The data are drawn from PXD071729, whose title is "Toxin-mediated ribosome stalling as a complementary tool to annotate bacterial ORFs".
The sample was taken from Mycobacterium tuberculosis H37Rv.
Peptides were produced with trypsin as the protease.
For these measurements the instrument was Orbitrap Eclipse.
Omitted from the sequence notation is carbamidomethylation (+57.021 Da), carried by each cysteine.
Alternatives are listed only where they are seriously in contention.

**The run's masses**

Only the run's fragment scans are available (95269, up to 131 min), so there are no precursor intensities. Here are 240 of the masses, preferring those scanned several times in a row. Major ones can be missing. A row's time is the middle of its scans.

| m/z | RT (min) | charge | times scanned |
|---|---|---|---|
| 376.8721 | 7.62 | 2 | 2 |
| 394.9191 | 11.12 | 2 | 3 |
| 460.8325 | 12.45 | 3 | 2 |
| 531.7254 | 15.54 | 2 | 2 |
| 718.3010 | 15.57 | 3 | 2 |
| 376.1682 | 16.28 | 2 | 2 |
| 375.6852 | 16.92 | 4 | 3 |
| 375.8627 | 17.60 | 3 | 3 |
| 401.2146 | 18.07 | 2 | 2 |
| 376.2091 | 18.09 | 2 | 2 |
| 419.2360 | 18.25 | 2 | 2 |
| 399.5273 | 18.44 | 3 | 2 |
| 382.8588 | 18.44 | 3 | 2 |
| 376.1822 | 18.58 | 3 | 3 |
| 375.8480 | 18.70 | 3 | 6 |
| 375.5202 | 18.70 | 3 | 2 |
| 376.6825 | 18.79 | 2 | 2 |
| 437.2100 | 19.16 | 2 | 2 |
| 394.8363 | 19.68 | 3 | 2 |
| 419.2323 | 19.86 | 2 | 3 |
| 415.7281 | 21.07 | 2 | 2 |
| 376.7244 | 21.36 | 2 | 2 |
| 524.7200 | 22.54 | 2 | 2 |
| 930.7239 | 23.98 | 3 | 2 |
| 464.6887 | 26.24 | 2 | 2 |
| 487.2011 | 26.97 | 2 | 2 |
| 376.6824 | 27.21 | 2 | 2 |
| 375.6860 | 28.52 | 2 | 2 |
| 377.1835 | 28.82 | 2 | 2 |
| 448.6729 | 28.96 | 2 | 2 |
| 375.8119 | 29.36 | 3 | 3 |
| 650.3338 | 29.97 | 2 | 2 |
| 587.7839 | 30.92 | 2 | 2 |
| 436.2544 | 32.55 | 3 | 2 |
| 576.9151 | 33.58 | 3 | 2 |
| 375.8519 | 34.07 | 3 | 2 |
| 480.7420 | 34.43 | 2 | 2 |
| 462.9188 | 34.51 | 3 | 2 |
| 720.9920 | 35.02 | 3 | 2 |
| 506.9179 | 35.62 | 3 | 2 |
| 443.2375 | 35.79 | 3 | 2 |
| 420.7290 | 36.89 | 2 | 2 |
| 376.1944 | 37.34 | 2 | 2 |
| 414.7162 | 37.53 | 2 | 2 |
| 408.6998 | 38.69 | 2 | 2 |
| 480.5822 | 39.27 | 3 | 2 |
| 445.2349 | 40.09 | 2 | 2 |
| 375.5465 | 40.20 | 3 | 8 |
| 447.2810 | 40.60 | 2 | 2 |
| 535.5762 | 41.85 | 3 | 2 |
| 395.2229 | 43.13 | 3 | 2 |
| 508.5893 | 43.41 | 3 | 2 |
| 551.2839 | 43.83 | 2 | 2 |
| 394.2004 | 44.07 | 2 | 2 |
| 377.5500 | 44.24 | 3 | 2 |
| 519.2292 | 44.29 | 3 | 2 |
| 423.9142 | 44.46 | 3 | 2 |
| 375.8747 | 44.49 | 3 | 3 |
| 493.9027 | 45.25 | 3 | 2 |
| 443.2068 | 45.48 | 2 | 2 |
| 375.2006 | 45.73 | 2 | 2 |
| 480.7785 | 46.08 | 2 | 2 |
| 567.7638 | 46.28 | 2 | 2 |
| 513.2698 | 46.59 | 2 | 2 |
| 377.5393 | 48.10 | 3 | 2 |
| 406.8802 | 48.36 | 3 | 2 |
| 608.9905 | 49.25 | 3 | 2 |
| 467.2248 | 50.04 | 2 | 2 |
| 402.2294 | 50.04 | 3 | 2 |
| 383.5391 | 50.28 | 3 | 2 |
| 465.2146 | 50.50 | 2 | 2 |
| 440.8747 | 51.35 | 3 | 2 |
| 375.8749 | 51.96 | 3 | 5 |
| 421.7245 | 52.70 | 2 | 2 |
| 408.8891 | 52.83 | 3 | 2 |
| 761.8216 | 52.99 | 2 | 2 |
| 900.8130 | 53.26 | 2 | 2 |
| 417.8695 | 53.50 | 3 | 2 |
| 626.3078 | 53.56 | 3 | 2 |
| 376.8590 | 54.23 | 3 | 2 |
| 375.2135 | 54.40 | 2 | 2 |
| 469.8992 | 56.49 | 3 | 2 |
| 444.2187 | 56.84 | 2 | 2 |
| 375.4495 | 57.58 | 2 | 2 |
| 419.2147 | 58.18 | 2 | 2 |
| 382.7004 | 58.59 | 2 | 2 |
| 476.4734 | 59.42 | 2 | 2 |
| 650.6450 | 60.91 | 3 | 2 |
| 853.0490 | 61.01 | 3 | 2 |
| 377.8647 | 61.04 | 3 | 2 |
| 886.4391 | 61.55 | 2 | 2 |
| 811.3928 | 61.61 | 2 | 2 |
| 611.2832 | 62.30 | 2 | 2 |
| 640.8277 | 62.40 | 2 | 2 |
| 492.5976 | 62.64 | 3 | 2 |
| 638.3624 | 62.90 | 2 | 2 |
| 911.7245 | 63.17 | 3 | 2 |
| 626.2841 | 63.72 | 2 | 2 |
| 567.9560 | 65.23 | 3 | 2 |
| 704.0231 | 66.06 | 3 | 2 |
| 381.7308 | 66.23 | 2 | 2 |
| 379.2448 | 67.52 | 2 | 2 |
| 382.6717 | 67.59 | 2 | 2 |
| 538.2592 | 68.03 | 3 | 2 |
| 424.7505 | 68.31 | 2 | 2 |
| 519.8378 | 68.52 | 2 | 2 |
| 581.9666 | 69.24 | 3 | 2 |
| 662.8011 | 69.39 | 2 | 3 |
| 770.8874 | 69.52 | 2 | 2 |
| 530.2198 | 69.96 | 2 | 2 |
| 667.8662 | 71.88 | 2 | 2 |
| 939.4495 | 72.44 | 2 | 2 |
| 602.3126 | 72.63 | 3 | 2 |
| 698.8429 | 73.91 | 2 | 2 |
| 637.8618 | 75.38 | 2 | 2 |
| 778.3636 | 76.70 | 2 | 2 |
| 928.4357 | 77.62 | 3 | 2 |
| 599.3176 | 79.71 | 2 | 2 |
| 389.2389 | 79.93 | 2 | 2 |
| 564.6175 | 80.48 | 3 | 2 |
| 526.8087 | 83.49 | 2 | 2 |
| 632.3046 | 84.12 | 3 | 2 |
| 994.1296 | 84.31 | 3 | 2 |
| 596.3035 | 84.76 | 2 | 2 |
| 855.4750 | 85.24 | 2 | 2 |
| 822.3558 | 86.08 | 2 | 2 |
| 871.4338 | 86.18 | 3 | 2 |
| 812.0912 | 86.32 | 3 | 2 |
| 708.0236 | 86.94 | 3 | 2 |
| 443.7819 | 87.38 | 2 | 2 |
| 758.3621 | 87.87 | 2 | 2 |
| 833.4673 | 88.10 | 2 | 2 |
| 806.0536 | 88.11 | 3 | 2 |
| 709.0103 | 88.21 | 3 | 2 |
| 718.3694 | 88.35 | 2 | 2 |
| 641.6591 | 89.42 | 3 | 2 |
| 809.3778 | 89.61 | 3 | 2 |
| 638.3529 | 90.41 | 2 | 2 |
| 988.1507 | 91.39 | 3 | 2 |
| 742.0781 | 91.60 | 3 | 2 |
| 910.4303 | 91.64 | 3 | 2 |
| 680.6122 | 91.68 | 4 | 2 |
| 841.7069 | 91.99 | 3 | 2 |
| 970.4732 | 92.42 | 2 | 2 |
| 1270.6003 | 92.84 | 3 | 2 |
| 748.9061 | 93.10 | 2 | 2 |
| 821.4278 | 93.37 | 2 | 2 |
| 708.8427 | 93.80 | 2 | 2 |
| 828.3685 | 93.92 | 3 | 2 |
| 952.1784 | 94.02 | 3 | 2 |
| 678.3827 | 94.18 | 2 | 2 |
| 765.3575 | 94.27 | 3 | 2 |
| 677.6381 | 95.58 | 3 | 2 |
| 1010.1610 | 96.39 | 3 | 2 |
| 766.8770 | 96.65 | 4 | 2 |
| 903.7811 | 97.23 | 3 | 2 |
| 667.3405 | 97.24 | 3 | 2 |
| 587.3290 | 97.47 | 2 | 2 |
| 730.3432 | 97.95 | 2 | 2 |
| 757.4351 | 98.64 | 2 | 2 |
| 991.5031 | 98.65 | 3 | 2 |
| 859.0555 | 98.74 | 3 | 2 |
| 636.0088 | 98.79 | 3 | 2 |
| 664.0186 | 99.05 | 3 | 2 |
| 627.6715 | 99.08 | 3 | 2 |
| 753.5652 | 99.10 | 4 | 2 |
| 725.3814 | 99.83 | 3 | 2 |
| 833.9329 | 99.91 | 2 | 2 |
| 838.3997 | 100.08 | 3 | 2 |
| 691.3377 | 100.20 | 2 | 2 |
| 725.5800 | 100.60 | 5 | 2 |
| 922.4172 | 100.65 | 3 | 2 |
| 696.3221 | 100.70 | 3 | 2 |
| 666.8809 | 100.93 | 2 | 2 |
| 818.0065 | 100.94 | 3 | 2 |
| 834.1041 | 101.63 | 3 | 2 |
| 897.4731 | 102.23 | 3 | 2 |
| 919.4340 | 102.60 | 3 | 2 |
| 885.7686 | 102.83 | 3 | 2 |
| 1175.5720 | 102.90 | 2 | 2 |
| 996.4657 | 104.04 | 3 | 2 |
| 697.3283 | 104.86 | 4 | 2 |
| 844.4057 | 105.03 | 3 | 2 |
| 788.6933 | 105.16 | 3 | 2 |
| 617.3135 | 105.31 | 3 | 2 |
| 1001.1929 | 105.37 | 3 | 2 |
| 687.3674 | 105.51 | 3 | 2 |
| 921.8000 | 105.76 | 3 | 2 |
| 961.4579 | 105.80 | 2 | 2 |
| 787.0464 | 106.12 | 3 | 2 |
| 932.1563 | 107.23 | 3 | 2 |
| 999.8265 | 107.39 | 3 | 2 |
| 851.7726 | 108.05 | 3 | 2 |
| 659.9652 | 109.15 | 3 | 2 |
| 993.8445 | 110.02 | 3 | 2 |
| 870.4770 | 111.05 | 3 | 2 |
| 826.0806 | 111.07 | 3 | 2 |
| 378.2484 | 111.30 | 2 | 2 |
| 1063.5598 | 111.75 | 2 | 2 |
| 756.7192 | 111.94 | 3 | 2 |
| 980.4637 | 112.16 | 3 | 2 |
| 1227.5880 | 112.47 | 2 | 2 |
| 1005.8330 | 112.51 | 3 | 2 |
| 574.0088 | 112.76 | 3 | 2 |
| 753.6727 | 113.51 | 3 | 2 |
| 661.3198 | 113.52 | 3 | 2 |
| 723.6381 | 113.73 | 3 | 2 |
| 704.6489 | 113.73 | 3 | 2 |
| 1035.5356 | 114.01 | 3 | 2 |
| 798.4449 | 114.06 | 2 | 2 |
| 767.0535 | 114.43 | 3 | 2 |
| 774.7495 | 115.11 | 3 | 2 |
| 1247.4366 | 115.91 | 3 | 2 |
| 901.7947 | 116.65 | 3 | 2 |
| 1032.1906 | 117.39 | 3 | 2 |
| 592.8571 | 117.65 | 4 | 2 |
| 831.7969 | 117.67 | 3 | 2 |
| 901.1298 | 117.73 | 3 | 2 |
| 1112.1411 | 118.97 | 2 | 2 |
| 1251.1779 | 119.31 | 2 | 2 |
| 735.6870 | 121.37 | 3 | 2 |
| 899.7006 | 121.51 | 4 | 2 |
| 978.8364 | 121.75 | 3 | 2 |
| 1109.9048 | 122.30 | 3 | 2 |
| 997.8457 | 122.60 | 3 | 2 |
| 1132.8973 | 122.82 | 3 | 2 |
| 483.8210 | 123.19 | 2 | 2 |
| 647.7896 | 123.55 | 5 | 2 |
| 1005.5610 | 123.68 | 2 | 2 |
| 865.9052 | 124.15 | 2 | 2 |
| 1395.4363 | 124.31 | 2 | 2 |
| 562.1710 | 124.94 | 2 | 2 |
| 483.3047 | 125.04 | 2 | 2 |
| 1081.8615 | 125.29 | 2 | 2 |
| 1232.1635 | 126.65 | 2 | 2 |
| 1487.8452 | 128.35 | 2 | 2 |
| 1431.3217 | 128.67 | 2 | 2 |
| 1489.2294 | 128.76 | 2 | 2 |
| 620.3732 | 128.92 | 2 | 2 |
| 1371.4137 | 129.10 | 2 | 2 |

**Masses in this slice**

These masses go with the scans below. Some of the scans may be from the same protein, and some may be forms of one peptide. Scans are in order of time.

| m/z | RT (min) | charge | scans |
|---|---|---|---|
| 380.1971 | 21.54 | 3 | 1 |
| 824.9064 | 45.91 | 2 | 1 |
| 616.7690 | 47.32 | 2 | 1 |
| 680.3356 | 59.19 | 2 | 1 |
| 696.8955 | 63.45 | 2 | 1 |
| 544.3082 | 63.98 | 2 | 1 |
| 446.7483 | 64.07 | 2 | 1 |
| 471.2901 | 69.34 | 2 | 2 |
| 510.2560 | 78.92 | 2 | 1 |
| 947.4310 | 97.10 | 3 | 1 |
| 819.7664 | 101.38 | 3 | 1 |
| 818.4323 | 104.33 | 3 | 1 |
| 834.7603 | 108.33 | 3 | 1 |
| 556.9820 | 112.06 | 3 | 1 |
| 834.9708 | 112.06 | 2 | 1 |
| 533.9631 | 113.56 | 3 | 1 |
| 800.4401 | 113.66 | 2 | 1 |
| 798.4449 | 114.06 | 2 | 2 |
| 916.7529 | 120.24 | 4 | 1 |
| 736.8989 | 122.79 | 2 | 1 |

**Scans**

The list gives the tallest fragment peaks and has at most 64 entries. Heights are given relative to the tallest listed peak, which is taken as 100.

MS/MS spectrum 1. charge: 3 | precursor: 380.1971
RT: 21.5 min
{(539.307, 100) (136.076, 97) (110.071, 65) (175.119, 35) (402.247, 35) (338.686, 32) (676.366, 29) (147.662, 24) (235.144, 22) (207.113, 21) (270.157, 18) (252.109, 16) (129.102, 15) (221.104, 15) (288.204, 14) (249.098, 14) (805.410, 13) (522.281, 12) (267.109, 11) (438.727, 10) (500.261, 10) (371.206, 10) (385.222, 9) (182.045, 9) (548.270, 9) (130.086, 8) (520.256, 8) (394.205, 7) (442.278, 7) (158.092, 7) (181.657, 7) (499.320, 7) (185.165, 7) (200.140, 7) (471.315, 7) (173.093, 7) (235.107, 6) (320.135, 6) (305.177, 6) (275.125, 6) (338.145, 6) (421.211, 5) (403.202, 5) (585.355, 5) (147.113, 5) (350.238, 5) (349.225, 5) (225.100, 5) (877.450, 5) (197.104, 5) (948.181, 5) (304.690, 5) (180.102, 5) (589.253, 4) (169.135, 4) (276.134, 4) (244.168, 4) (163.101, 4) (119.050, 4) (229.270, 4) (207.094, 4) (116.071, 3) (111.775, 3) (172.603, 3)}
Identified fragments: {"175.12": "y1 +R", "288.20": "y2 +I", "402.25": "y3 +N", "539.31": "y4 +H", "270.16": "y4^2", "676.37": "y5 +H", "338.69": "y5^2", "805.41": "y6 +E", "438.73": "y7^2 +A", "520.26": "y8^2 +Y", "158.09": "y1-NH3", "385.22": "y3-NH3", "522.28": "y4-NH3", "394.21": "y6-H2O^2", "235.14": "a2", "207.11": "internal-YA-CO", "235.11": "internal-YA", "249.10": "internal-EH-H2O", "252.11": "internal-HN", "267.11": "internal-EH", "275.13": "internal-HH", "320.14": "internal-AEH-H2O", "338.15": "internal-AEH", "110.07": "immonium H", "136.08": "immonium Y"}
Likeliest peptide: VYAEHHNIR (0.99)
Source protein: Conserved protein (Rv1191, O05293)

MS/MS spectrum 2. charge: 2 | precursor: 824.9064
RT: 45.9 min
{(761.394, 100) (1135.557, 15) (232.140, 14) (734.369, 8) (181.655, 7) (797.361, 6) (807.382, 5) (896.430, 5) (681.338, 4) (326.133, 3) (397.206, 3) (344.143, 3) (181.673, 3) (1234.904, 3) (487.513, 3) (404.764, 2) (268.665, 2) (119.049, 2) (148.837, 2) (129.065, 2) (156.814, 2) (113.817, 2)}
Identified fragments: nothing assigned
Likeliest peptide: unknown

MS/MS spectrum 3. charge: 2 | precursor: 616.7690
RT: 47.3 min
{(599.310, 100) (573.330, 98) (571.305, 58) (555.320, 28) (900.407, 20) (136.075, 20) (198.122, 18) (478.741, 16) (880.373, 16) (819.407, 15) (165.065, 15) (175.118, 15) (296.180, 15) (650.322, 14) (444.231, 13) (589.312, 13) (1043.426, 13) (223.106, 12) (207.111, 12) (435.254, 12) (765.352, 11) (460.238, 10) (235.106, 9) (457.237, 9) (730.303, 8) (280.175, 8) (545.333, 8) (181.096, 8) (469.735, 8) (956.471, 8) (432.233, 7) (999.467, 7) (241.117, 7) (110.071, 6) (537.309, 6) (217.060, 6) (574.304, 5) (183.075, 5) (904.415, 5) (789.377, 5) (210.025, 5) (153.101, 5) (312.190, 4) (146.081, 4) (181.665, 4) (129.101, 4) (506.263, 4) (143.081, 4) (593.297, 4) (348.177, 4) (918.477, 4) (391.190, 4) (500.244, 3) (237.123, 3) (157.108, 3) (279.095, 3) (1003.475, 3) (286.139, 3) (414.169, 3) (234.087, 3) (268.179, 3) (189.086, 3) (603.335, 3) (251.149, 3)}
Identified fragments: {"175.12": "y1 +R", "506.26": "y4 +IMS", "593.30": "y5 +S", "650.32": "y6 +G", "765.35": "y7 +D", "880.37": "y8 +D", "1043.43": "y9 +Y", "189.09": "b2 +ST", "157.11": "y1-H2O", "136.08": "immonium Y"}
Likeliest peptide: STYDDGSIMSR at M+1 (0.90)
Source protein: Putative cytochrome P450 138 (cyp138, P9WPM3)

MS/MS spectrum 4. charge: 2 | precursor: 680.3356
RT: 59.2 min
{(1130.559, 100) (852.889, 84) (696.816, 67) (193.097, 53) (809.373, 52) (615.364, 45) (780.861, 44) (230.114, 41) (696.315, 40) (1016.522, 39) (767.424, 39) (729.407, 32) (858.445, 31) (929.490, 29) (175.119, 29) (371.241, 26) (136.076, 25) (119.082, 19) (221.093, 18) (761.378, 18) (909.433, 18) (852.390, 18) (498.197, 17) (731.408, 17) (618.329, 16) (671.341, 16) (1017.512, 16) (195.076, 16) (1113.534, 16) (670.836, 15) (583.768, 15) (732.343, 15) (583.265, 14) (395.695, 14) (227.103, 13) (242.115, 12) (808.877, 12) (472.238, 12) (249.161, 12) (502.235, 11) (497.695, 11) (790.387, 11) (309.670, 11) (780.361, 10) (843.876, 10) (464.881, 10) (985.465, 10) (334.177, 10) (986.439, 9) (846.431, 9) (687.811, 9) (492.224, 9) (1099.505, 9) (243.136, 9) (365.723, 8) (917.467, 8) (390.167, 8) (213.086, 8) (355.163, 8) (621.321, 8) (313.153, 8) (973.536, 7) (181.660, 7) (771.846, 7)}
Identified fragments: {"175.12": "y1 +R", "371.24": "y3 +PV", "615.36": "y5 +PF", "729.41": "y6 +N", "858.45": "y7 +E", "929.49": "y8 +A", "1016.52": "y9 +S", "1130.56": "y10 +N", "230.11": "b2 +TQ", "502.24": "b5 +NSA", "1113.53": "y10-NH3", "213.09": "b2-NH3", "671.34": "precursor-H2O^2"}
Likeliest peptide: TQNSAENPFPVR (0.99)
Source protein: Exodeoxyribonuclease 7 large subunit (xseA, P9WF31)

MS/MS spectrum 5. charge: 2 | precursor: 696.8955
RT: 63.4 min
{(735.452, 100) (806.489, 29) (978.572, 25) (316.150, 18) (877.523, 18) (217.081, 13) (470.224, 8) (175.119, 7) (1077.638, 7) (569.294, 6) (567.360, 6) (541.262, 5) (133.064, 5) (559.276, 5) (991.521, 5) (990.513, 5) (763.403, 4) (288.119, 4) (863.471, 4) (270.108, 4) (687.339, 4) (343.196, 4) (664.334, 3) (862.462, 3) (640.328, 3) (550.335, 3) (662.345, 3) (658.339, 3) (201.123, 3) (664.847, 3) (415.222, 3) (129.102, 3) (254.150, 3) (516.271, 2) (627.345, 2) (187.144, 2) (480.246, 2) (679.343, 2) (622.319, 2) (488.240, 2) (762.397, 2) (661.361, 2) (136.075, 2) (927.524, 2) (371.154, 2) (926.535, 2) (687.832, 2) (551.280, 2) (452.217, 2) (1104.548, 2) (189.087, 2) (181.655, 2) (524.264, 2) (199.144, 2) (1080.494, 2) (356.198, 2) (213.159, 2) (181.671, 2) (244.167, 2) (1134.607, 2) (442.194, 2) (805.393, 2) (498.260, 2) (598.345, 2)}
Identified fragments: {"175.12": "y1 +R", "567.36": "y5", "735.45": "y7 +PA", "806.49": "y8 +A", "877.52": "y9 +A", "978.57": "y10 +T", "1077.64": "y11 +V", "217.08": "b2 +SE", "316.15": "b3 +V", "415.22": "b4 +V", "516.27": "b5 +T", "658.34": "b7 +AA", "550.34": "y5-NH3", "498.26": "b5-H2O", "569.29": "b6-H2O", "640.33": "b7-H2O", "189.09": "a2", "199.14": "internal-VV", "201.12": "internal-VT", "343.20": "internal-VTAA"}
Likeliest peptide: SEVVTAAPAPPVVR (0.99)
Source protein: Putative cytochrome P450 138 (cyp138, P9WPM3)

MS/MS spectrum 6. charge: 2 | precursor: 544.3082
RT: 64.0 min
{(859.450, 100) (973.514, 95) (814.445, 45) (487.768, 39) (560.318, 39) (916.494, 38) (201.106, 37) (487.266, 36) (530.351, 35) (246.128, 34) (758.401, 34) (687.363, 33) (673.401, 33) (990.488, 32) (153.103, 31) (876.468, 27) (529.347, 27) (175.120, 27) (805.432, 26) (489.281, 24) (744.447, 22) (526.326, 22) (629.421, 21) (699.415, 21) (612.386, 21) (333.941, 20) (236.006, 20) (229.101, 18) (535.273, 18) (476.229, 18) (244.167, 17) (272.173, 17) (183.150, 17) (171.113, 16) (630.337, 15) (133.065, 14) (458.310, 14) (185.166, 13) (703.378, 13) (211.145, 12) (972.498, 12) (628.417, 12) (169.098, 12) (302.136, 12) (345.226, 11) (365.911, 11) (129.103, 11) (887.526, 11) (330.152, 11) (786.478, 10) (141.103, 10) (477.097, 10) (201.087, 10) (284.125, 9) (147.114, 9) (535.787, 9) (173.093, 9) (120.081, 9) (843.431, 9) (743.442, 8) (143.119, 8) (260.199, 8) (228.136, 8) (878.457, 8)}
Identified fragments: {"175.12": "y1 +R", "489.28": "y5", "560.32": "y6 +A", "673.40": "y7 +L", "786.48": "y8 +L", "887.53": "y9 +T", "201.09": "b2 +AE", "302.14": "b3 +T", "284.13": "b3-H2O", "173.09": "a2"}
Likeliest peptide: AETLLAGAVSR (0.90)
Source protein: Multidrug efflux system permease protein Rv1217c (Rv1217c, O05318)
Probably mixed in: LGGDDVALAVR (2+), giving b2 171.11, b3 228.14, y3 345.23, y4 458.31, y5 529.35, y6 628.42, y7 743.44

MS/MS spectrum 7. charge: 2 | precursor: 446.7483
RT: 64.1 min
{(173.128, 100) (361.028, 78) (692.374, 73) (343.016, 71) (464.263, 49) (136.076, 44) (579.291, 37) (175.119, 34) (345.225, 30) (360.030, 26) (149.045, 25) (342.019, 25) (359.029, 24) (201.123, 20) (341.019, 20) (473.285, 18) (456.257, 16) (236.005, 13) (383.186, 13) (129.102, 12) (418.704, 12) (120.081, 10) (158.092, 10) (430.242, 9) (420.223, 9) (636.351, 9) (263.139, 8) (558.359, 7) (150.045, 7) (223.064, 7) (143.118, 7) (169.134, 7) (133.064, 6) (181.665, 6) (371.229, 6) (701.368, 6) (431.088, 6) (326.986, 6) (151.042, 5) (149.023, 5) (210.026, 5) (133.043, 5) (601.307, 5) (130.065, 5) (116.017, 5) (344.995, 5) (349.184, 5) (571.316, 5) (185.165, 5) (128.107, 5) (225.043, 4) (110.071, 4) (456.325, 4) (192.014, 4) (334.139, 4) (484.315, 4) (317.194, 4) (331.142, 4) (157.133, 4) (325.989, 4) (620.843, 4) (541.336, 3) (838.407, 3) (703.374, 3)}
Identified fragments: {"175.12": "y1 +R", "317.19": "y3 +AA", "464.26": "y4 +F", "579.29": "y5 +D", "692.37": "y6 +I", "201.12": "b2 +TV", "158.09": "y1-NH3", "173.13": "a2", "334.14": "internal-DFA", "120.08": "immonium F"}
Likeliest peptide: TVIDFAAR (0.98)
Source protein: Putative cytochrome P450 138 (cyp138, P9WPM3)

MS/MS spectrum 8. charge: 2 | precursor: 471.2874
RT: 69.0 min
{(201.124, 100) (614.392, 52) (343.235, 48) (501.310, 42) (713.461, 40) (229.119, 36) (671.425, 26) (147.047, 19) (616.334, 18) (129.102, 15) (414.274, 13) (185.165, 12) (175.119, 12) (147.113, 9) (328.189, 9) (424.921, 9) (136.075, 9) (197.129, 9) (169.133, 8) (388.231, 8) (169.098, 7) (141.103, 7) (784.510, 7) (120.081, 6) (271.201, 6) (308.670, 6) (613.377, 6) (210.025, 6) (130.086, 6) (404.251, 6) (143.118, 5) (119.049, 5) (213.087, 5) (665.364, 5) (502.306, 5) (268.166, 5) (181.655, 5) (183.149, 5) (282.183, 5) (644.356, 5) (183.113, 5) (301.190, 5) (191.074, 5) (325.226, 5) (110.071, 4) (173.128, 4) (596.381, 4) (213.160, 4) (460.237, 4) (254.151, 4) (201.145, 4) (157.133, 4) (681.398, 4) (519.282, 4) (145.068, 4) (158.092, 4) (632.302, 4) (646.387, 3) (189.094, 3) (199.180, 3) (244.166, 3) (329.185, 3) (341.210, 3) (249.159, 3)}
Identified fragments: {"147.11": "y1 +K", "343.24": "y3 +PV", "414.27": "y4 +A", "501.31": "y5 +S", "614.39": "y6 +L", "713.46": "y7 +V", "229.12": "b2 +DL", "328.19": "b3 +V", "129.10": "y1-H2O", "130.09": "y1-NH3", "325.23": "y3-H2O", "596.38": "y6-H2O", "201.12": "a2", "141.10": "internal-AP-CO", "169.10": "internal-AP", "169.13": "internal-PV-CO", "185.17": "internal-LV-CO", "197.13": "internal-PV", "213.16": "internal-LV", "268.17": "internal-APV"}
Likeliest peptide: DLVLSAPVK (0.99)
Source protein: Exodeoxyribonuclease 7 large subunit (xseA, P9WF31)

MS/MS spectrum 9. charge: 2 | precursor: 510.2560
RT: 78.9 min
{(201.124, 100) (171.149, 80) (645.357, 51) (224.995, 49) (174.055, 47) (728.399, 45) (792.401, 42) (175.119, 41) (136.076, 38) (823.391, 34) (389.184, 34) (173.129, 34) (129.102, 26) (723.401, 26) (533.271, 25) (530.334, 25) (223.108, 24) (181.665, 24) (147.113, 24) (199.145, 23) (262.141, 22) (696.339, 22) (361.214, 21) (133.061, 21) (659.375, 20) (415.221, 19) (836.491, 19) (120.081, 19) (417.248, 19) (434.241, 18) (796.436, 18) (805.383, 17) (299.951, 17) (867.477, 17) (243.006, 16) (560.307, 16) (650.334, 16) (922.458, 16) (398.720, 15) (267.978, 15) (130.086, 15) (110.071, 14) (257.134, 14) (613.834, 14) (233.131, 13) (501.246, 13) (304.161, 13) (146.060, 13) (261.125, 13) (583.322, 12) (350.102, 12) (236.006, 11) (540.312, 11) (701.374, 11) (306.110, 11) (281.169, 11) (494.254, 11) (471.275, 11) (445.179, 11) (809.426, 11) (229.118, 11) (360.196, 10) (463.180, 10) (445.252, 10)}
Identified fragments: nothing assigned
Likeliest peptide: none found

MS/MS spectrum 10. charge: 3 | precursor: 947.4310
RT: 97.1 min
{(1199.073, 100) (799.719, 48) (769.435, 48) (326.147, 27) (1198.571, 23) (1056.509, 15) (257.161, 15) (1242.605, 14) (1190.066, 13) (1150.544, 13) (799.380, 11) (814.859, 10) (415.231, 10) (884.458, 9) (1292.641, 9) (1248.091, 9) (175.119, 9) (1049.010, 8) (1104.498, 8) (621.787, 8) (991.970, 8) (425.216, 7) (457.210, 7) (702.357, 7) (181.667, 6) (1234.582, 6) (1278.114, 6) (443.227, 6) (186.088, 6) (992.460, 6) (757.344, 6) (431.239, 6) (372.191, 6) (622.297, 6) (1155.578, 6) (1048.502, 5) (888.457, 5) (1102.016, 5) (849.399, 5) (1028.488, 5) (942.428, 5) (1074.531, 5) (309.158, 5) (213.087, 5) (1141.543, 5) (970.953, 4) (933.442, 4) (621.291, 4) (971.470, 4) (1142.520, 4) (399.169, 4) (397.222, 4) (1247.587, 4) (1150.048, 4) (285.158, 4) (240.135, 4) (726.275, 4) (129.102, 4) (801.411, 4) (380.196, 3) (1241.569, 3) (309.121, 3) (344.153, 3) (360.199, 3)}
Identified fragments: {"175.12": "y1 +R", "702.36": "y6", "801.41": "y7 +V", "888.46": "y8 +S", "1074.53": "y10 +GE", "1242.61": "y12 +PA", "849.40": "y16^2", "942.43": "y17^2 +W", "991.97": "y18^2 +V", "1048.50": "y19^2 +L", "1141.54": "y20^2 +W", "1199.07": "y21^2 +D", "1247.59": "y22^2 +P", "1142.52": "b9", "1056.51": "y10-H2O", "1190.07": "y21-H2O^2", "726.28": "b6-H2O", "399.17": "internal-PDW", "1049.01": "y19^2 M+1", "1248.09": "y22^2 M+1"}
Likeliest peptide: ESEPDWLVWTHGCPAGESVAQVNDR at M+1 (0.99)
Source protein: Acid phosphatase (gpm2, Q6MWZ7)

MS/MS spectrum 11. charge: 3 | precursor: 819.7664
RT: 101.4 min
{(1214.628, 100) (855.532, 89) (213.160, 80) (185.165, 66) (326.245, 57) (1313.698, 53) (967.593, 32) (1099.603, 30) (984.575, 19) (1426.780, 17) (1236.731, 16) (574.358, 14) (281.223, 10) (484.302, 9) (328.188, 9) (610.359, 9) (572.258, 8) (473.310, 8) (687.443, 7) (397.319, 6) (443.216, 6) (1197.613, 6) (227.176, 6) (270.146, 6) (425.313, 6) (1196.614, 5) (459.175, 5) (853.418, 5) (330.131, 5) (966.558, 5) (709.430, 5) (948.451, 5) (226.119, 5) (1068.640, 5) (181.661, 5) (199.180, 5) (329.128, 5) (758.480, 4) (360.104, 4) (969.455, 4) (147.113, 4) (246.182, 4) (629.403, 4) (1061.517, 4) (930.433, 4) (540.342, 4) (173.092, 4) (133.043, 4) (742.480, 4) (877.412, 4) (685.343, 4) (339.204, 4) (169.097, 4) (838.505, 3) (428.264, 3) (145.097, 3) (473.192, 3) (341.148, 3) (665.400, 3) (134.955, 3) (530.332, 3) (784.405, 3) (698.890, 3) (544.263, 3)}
Identified fragments: {"147.11": "y1 +K", "246.18": "y2 +V", "530.33": "y5 +QVG", "629.40": "y6 +V", "742.48": "y7 +L", "967.59": "y9 +PQ", "484.30": "y9^2", "1068.64": "y10 +T", "1236.73": "y12 +PA", "698.89": "y13^2 +C", "173.09": "b2 +TA", "877.41": "b9", "948.45": "b10 +A", "1061.52": "b11 +I", "610.36": "y12-NH3^2", "930.43": "b10-H2O", "145.10": "a2", "133.04": "immonium C(cam)"}
Likeliest peptide: TAGSGEAW(kyn)LAICPATPQLVQVGVK (0.35) or something else (0.65)
Source protein: ESX-5 secretion-associated protein EspG5 (espG5, O53943), if the peptide is right

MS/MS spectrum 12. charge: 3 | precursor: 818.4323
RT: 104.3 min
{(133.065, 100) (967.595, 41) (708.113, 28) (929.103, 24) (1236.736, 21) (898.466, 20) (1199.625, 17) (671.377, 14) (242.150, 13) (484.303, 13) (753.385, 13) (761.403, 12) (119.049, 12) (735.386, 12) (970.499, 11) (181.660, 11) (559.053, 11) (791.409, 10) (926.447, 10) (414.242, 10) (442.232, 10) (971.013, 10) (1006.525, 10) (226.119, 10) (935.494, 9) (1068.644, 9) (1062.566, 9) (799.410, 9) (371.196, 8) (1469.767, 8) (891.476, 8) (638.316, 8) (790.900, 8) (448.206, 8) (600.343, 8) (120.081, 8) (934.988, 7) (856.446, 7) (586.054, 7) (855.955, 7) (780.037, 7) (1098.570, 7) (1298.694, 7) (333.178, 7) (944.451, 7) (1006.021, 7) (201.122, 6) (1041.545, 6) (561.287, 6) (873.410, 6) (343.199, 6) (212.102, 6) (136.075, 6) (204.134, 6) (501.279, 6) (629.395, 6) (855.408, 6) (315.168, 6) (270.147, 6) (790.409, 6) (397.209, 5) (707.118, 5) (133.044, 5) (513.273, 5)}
Identified fragments: {"629.40": "y6", "967.60": "y9 +PQL", "484.30": "y9^2", "1068.64": "y10 +T", "1236.74": "y12 +PA", "873.41": "b9", "944.45": "b10 +A", "212.10": "b3-H2O", "855.41": "b9-H2O", "926.45": "b10-H2O", "133.04": "immonium C(cam)"}
Likeliest peptide: TAGSGEAWLAICPATPQLVQVGVK (0.90)
Source protein: ESX-5 secretion-associated protein EspG5 (espG5, O53943)

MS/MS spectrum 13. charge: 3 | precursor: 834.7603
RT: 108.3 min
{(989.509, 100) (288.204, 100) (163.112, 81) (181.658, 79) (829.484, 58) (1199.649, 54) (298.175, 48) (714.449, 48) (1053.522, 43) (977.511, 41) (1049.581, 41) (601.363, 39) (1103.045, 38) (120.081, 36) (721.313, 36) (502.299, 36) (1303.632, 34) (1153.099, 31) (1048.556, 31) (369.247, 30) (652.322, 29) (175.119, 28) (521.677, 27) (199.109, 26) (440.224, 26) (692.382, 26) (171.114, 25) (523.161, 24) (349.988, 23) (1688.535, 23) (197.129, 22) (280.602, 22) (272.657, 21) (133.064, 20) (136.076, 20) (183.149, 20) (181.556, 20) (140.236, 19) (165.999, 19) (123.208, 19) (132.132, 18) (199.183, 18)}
Identified fragments: {"175.12": "y1 +R", "288.20": "y2 +L", "502.30": "y4 +VD", "601.36": "y5 +V", "714.45": "y6 +L", "829.48": "y7 +D", "989.51": "y8 +C", "1199.65": "y10 +PL", "1053.52": "y19^2", "1103.05": "y20^2 +V", "199.11": "b2 +TP", "298.18": "b3 +V", "977.51": "b10", "1303.63": "b13 +PDN", "652.32": "b13^2", "171.11": "a2", "197.13": "internal-PV"}
Likeliest peptide: TPVVSAVGHEPDNPLCDLVVDLR (0.99)
Source protein: Exodeoxyribonuclease 7 large subunit (xseA, P9WF31)

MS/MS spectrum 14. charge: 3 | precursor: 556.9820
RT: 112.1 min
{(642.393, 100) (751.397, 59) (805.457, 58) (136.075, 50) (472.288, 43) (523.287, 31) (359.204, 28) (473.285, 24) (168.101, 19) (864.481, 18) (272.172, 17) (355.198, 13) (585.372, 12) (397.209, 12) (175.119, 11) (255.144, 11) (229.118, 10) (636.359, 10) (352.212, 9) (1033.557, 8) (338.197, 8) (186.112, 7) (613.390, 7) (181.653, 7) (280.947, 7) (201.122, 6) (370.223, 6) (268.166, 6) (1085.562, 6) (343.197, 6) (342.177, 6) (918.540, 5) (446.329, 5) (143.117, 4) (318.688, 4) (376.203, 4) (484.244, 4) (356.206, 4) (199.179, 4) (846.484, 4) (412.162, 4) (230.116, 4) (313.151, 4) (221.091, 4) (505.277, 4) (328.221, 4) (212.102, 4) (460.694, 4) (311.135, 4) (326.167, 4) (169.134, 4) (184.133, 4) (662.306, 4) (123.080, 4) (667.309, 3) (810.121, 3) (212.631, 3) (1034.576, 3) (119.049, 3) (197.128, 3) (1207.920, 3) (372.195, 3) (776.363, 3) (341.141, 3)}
Identified fragments: {"175.12": "y1 +R", "272.17": "y2 +P", "359.20": "y3 +S", "472.29": "y4 +L", "585.37": "y5 +L", "642.39": "y6 +G", "805.46": "y7 +Y", "918.54": "y8 +L", "197.13": "b2 +PV", "268.17": "b3 +A", "355.20": "b4 +S", "523.29": "b6 +PA", "751.40": "b8 +LD", "864.48": "b9 +L", "255.14": "y2-NH3", "342.18": "y3-NH3", "505.28": "b6-H2O", "169.13": "a2", "201.12": "internal-LS", "221.09": "internal-YG", "229.12": "internal-LD", "397.21": "internal-PALD", "136.08": "immonium Y"}
Likeliest peptide: PVASPALDLYGLLSPR (0.99)
Source protein: Conserved protein (Rv1191, O05293)

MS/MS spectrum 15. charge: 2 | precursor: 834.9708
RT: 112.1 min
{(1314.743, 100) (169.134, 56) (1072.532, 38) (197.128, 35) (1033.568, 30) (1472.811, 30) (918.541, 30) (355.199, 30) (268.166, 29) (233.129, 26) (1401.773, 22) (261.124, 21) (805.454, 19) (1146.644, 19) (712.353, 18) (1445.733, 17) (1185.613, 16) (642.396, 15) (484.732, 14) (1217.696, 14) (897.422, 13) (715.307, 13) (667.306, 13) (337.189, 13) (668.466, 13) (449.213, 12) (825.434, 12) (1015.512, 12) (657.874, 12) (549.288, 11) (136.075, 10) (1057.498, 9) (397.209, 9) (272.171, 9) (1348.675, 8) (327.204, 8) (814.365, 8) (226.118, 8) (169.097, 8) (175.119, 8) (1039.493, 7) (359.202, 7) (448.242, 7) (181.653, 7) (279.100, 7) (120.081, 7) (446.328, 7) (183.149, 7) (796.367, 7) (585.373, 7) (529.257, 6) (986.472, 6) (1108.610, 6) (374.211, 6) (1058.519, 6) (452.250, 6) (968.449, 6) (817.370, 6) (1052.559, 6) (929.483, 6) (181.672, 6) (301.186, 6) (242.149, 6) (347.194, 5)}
The same neutral mass as scan 14, at another charge and at about the same time. The peaks in common include scan 14's b4, y1, y2, y3, y5, y6, y7 and y8.
Identified fragments: {"175.12": "y1 +R", "272.17": "y2 +P", "359.20": "y3 +S", "585.37": "y5 +LL", "642.40": "y6 +G", "805.45": "y7 +Y", "918.54": "y8 +L", "1033.57": "y9 +D", "1146.64": "y10 +L", "1217.70": "y11 +A", "1314.74": "y12 +P", "657.87": "y12^2", "1401.77": "y13 +S", "1472.81": "y14 +A", "197.13": "b2 +PV", "268.17": "b3 +A", "355.20": "b4 +S", "452.25": "b5 +P", "337.19": "b4-H2O", "169.13": "a2", "327.20": "a4", "169.10": "internal-PA", "397.21": "internal-PALD", "136.08": "immonium Y"}
Likeliest peptide: PVASPALDLYGLLSPR (0.99)
Source protein: Conserved protein (Rv1191, O05293)

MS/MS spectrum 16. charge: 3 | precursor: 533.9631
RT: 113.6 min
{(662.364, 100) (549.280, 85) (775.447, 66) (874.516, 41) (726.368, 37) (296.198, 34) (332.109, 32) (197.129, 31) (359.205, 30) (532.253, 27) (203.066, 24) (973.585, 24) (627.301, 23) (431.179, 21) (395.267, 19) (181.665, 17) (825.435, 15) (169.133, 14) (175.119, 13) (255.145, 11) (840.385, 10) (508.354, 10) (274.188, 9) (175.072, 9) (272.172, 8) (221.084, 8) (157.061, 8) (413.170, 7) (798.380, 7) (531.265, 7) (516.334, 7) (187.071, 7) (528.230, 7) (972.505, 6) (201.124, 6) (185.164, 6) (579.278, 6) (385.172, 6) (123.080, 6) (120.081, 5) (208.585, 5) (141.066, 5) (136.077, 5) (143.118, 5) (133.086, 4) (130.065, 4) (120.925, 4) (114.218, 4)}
Identified fragments: {"175.12": "y1 +R", "272.17": "y2 +P", "359.21": "y3 +S", "549.28": "y4 +W(kyn)", "662.36": "y5 +L", "775.45": "y6 +L", "874.52": "y7 +V", "973.59": "y8 +V", "203.07": "b2 +SD", "332.11": "b3 +E", "431.18": "b4 +V", "528.23": "b5 +P", "627.30": "b6 +V", "726.37": "b7 +V", "825.44": "b8 +V", "255.15": "y2-NH3", "531.27": "y4-H2O", "532.25": "y4-NH3", "413.17": "b4-H2O", "175.07": "a2", "169.13": "internal-VP-CO", "197.13": "internal-VP", "296.20": "internal-VPV", "395.27": "internal-VPVV", "508.35": "internal-PVVVL"}
Likeliest peptide: SDEVPVVVLLW(kyn)SPR (0.90)
Source protein: Uncharacterized protein Rv1324 (Rv1324, P9WG61)

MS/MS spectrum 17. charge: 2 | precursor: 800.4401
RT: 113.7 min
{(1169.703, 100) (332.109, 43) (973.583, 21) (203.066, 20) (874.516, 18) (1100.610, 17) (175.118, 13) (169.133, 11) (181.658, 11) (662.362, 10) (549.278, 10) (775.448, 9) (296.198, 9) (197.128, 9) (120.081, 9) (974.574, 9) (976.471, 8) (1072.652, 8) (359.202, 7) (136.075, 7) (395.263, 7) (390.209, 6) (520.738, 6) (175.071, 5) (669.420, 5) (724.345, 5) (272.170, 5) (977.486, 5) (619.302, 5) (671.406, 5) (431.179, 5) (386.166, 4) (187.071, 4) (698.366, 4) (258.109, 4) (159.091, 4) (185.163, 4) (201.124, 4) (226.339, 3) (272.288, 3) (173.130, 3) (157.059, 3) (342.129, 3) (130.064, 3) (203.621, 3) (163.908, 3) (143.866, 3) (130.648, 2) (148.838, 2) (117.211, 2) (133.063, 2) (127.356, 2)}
The same neutral mass as scan 16, at another charge and at about the same time. The peaks in common include that scan's y1, y2, y3, y4, y5, y6, y7 and y8.
Identified fragments: {"175.12": "y1 +R", "272.17": "y2 +P", "359.20": "y3 +S", "549.28": "y4 +W(kyn)", "662.36": "y5 +L", "775.45": "y6 +L", "874.52": "y7 +V", "973.58": "y8 +V", "1072.65": "y9 +V", "1169.70": "y10 +P", "203.07": "b2 +SD", "332.11": "b3 +E", "431.18": "b4 +V", "175.07": "a2", "169.13": "internal-VP-CO", "197.13": "internal-VP", "296.20": "internal-VPV", "395.26": "internal-VPVV", "159.09": "immonium W"}
Likeliest peptide: SDEVPVVVLLW(kyn)SPR (0.90)
Source protein: Uncharacterized protein Rv1324 (Rv1324, P9WG61)

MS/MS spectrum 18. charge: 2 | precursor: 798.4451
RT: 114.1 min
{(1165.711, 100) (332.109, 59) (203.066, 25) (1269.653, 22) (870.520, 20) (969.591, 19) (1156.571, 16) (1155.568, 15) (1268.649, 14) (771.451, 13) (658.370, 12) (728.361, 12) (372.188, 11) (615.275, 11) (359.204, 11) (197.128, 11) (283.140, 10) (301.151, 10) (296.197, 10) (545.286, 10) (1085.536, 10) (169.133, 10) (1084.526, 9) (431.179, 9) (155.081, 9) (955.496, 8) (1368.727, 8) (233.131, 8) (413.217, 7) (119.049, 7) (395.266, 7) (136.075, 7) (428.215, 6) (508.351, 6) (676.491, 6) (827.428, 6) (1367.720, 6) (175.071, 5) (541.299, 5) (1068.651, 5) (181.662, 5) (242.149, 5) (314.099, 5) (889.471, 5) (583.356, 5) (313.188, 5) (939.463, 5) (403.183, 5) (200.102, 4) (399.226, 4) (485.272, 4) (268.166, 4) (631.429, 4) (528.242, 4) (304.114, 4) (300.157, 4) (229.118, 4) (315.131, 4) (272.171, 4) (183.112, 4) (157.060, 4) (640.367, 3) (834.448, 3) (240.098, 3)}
Against scan 17, the neutral mass is about 3.99 Da lighter. The peaks in common include that scan's b2, b3, b4, y2 and y3. Shifted by that mass: that scan's y4 to 545.29, y5 to 658.37, y6 to 771.45, y7 to 870.52, y8 to 969.59.
Identified fragments: {"272.17": "y2 +PR", "359.20": "y3 +S", "545.29": "y4 +W", "658.37": "y5 +L", "771.45": "y6 +L", "870.52": "y7 +V", "969.59": "y8 +V", "1068.65": "y9 +V", "1165.71": "y10 +P", "583.36": "y10^2", "203.07": "b2 +SD", "332.11": "b3 +E", "431.18": "b4 +V", "314.10": "b3-H2O", "175.07": "a2", "304.11": "a3", "403.18": "a4", "169.13": "internal-VP-CO", "197.13": "internal-VP", "229.12": "internal-EV", "296.20": "internal-VPV", "395.27": "internal-VPVV", "508.35": "internal-PVVVL"}
Likeliest peptide: SDEVPVVVLLWSPR (0.99)
Source protein: Uncharacterized protein Rv1324 (Rv1324, P9WG61)
Probably mixed in: ATQALLQADLVLAEQVISDHEK (3+), giving b3 301.15, b4 372.19, y3 413.22, b5 485.27, y4 528.24, y5 615.28, y6 728.36, y7 827.43, y9 1084.53, y10 1155.57, y11 1268.65, y12 1367.72

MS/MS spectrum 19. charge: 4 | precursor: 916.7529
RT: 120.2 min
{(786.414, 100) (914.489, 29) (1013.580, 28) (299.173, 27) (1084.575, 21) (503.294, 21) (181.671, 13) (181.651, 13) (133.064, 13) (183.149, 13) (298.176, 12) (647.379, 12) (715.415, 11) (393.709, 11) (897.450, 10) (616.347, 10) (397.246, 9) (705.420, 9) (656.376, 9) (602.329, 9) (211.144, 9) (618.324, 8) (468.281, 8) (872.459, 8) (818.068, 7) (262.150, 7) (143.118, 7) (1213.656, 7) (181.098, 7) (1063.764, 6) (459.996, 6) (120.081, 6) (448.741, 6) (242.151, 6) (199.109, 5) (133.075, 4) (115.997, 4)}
Identified fragments: {"262.15": "y2 +SR", "503.29": "y4 +QL", "618.32": "y5 +D", "786.41": "y7 +PA", "393.71": "y7^2", "1084.58": "y10 +GLQ", "872.46": "y16^2", "299.17": "b3 +VAQ", "616.35": "b6 +IFG", "715.42": "b7 +V", "1013.58": "b10 +QAV", "897.45": "y8-NH3", "143.12": "a2", "181.10": "internal-PT-H2O", "183.15": "internal-PI-CO", "199.11": "internal-PT", "211.14": "internal-PI", "242.15": "internal-QI", "298.18": "internal-VPT", "397.25": "internal-VPTV", "468.28": "internal-PTVVA", "120.08": "immonium F"}
Likeliest peptide: VAQIFGVQAVPTVVALAAGQPISSFQGLQPADQLSR (0.90)
Source protein: Uncharacterized protein Rv1324 (Rv1324, P9WG61)

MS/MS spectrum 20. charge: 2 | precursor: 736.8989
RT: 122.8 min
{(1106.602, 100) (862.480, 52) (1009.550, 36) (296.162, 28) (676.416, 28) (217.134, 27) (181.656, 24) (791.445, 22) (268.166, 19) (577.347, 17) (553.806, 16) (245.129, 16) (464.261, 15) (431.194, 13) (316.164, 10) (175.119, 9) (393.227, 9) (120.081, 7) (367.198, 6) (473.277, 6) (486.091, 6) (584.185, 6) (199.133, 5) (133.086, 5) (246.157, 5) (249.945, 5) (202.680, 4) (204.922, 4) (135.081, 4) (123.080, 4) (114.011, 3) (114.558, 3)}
Identified fragments: {"175.12": "y1 +R", "246.16": "y2 +A", "393.23": "y3 +F", "464.26": "y4 +A", "577.35": "y5 +I", "676.42": "y6 +V", "791.45": "y7 +D", "862.48": "y8 +A", "1106.60": "y10 +PF", "553.81": "y10^2", "296.16": "b3 +(pyro)-QLA", "367.20": "b4 +A", "268.17": "a3", "217.13": "internal-PF-CO", "245.13": "internal-PF", "316.16": "internal-APF", "431.19": "internal-PFAD", "120.08": "immonium F"}
Likeliest peptide: (pyro)-QLAAPFADVIAFAR (0.99)
Source protein: Conserved protein (Rv1191, O05293)

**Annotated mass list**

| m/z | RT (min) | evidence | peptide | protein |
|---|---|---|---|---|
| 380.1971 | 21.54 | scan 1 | VYAEHHNIR | Conserved protein (O05293) |
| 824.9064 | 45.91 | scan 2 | unknown | - |
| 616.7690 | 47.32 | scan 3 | STYDDGSIMSR at M+1 | cyp138 |
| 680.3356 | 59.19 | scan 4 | TQNSAENPFPVR | xseA |
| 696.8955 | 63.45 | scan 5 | SEVVTAAPAPPVVR | cyp138 |
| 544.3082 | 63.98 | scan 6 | AETLLAGAVSR | Rv1217c |
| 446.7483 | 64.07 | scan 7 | TVIDFAAR | cyp138 |
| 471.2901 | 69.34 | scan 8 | DLVLSAPVK | xseA |
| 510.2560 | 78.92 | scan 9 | unknown | - |
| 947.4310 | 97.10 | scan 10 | ESEPDWLVWTHGCPAGESVAQVNDR at M+1 | gpm2 |
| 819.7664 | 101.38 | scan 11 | TAGSGEAW(kyn)LAICPATPQLVQVGVK (only a guess) | espG5, if the peptide is right |
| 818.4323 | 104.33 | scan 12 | TAGSGEAWLAICPATPQLVQVGVK | espG5 |
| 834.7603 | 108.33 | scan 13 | TPVVSAVGHEPDNPLCDLVVDLR | xseA |
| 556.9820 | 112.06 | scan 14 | PVASPALDLYGLLSPR | Conserved protein (O05293) |
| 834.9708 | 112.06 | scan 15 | PVASPALDLYGLLSPR | Conserved protein (O05293) |
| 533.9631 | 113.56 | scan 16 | SDEVPVVVLLW(kyn)SPR | Rv1324 |
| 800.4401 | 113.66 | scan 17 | SDEVPVVVLLW(kyn)SPR | Rv1324 |
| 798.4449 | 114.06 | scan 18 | SDEVPVVVLLWSPR | Rv1324 |
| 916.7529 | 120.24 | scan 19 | VAQIFGVQAVPTVVALAAGQPISSFQGLQPADQLSR | Rv1324 |
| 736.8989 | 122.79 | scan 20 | (pyro)-QLAAPFADVIAFAR | Conserved protein (O05293) |

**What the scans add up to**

- Scans 1, 14, 15 and 20: 3 peptides of Conserved protein (Rv1191, O05293). These scans cover residues 54-62, 177-192 and 218-231 of its 304 residues.
- Scans 3, 5 and 7: 3 peptides of Putative cytochrome P450 138 (cyp138, P9WPM3). These scans cover residues 2-15, 243-253 and 316-323 of its 441 residues.
- Scans 4, 8 and 13: 3 peptides of Exodeoxyribonuclease 7 large subunit (xseA, P9WF31). These scans cover residues 2-13, 67-75 and 232-254 of its 415 residues.
- Scans 16, 17, 18 and 19: 2 peptides of Uncharacterized protein Rv1324 (Rv1324, P9WG61). These scans cover residues 61-74 and 109-144 of its 304 residues.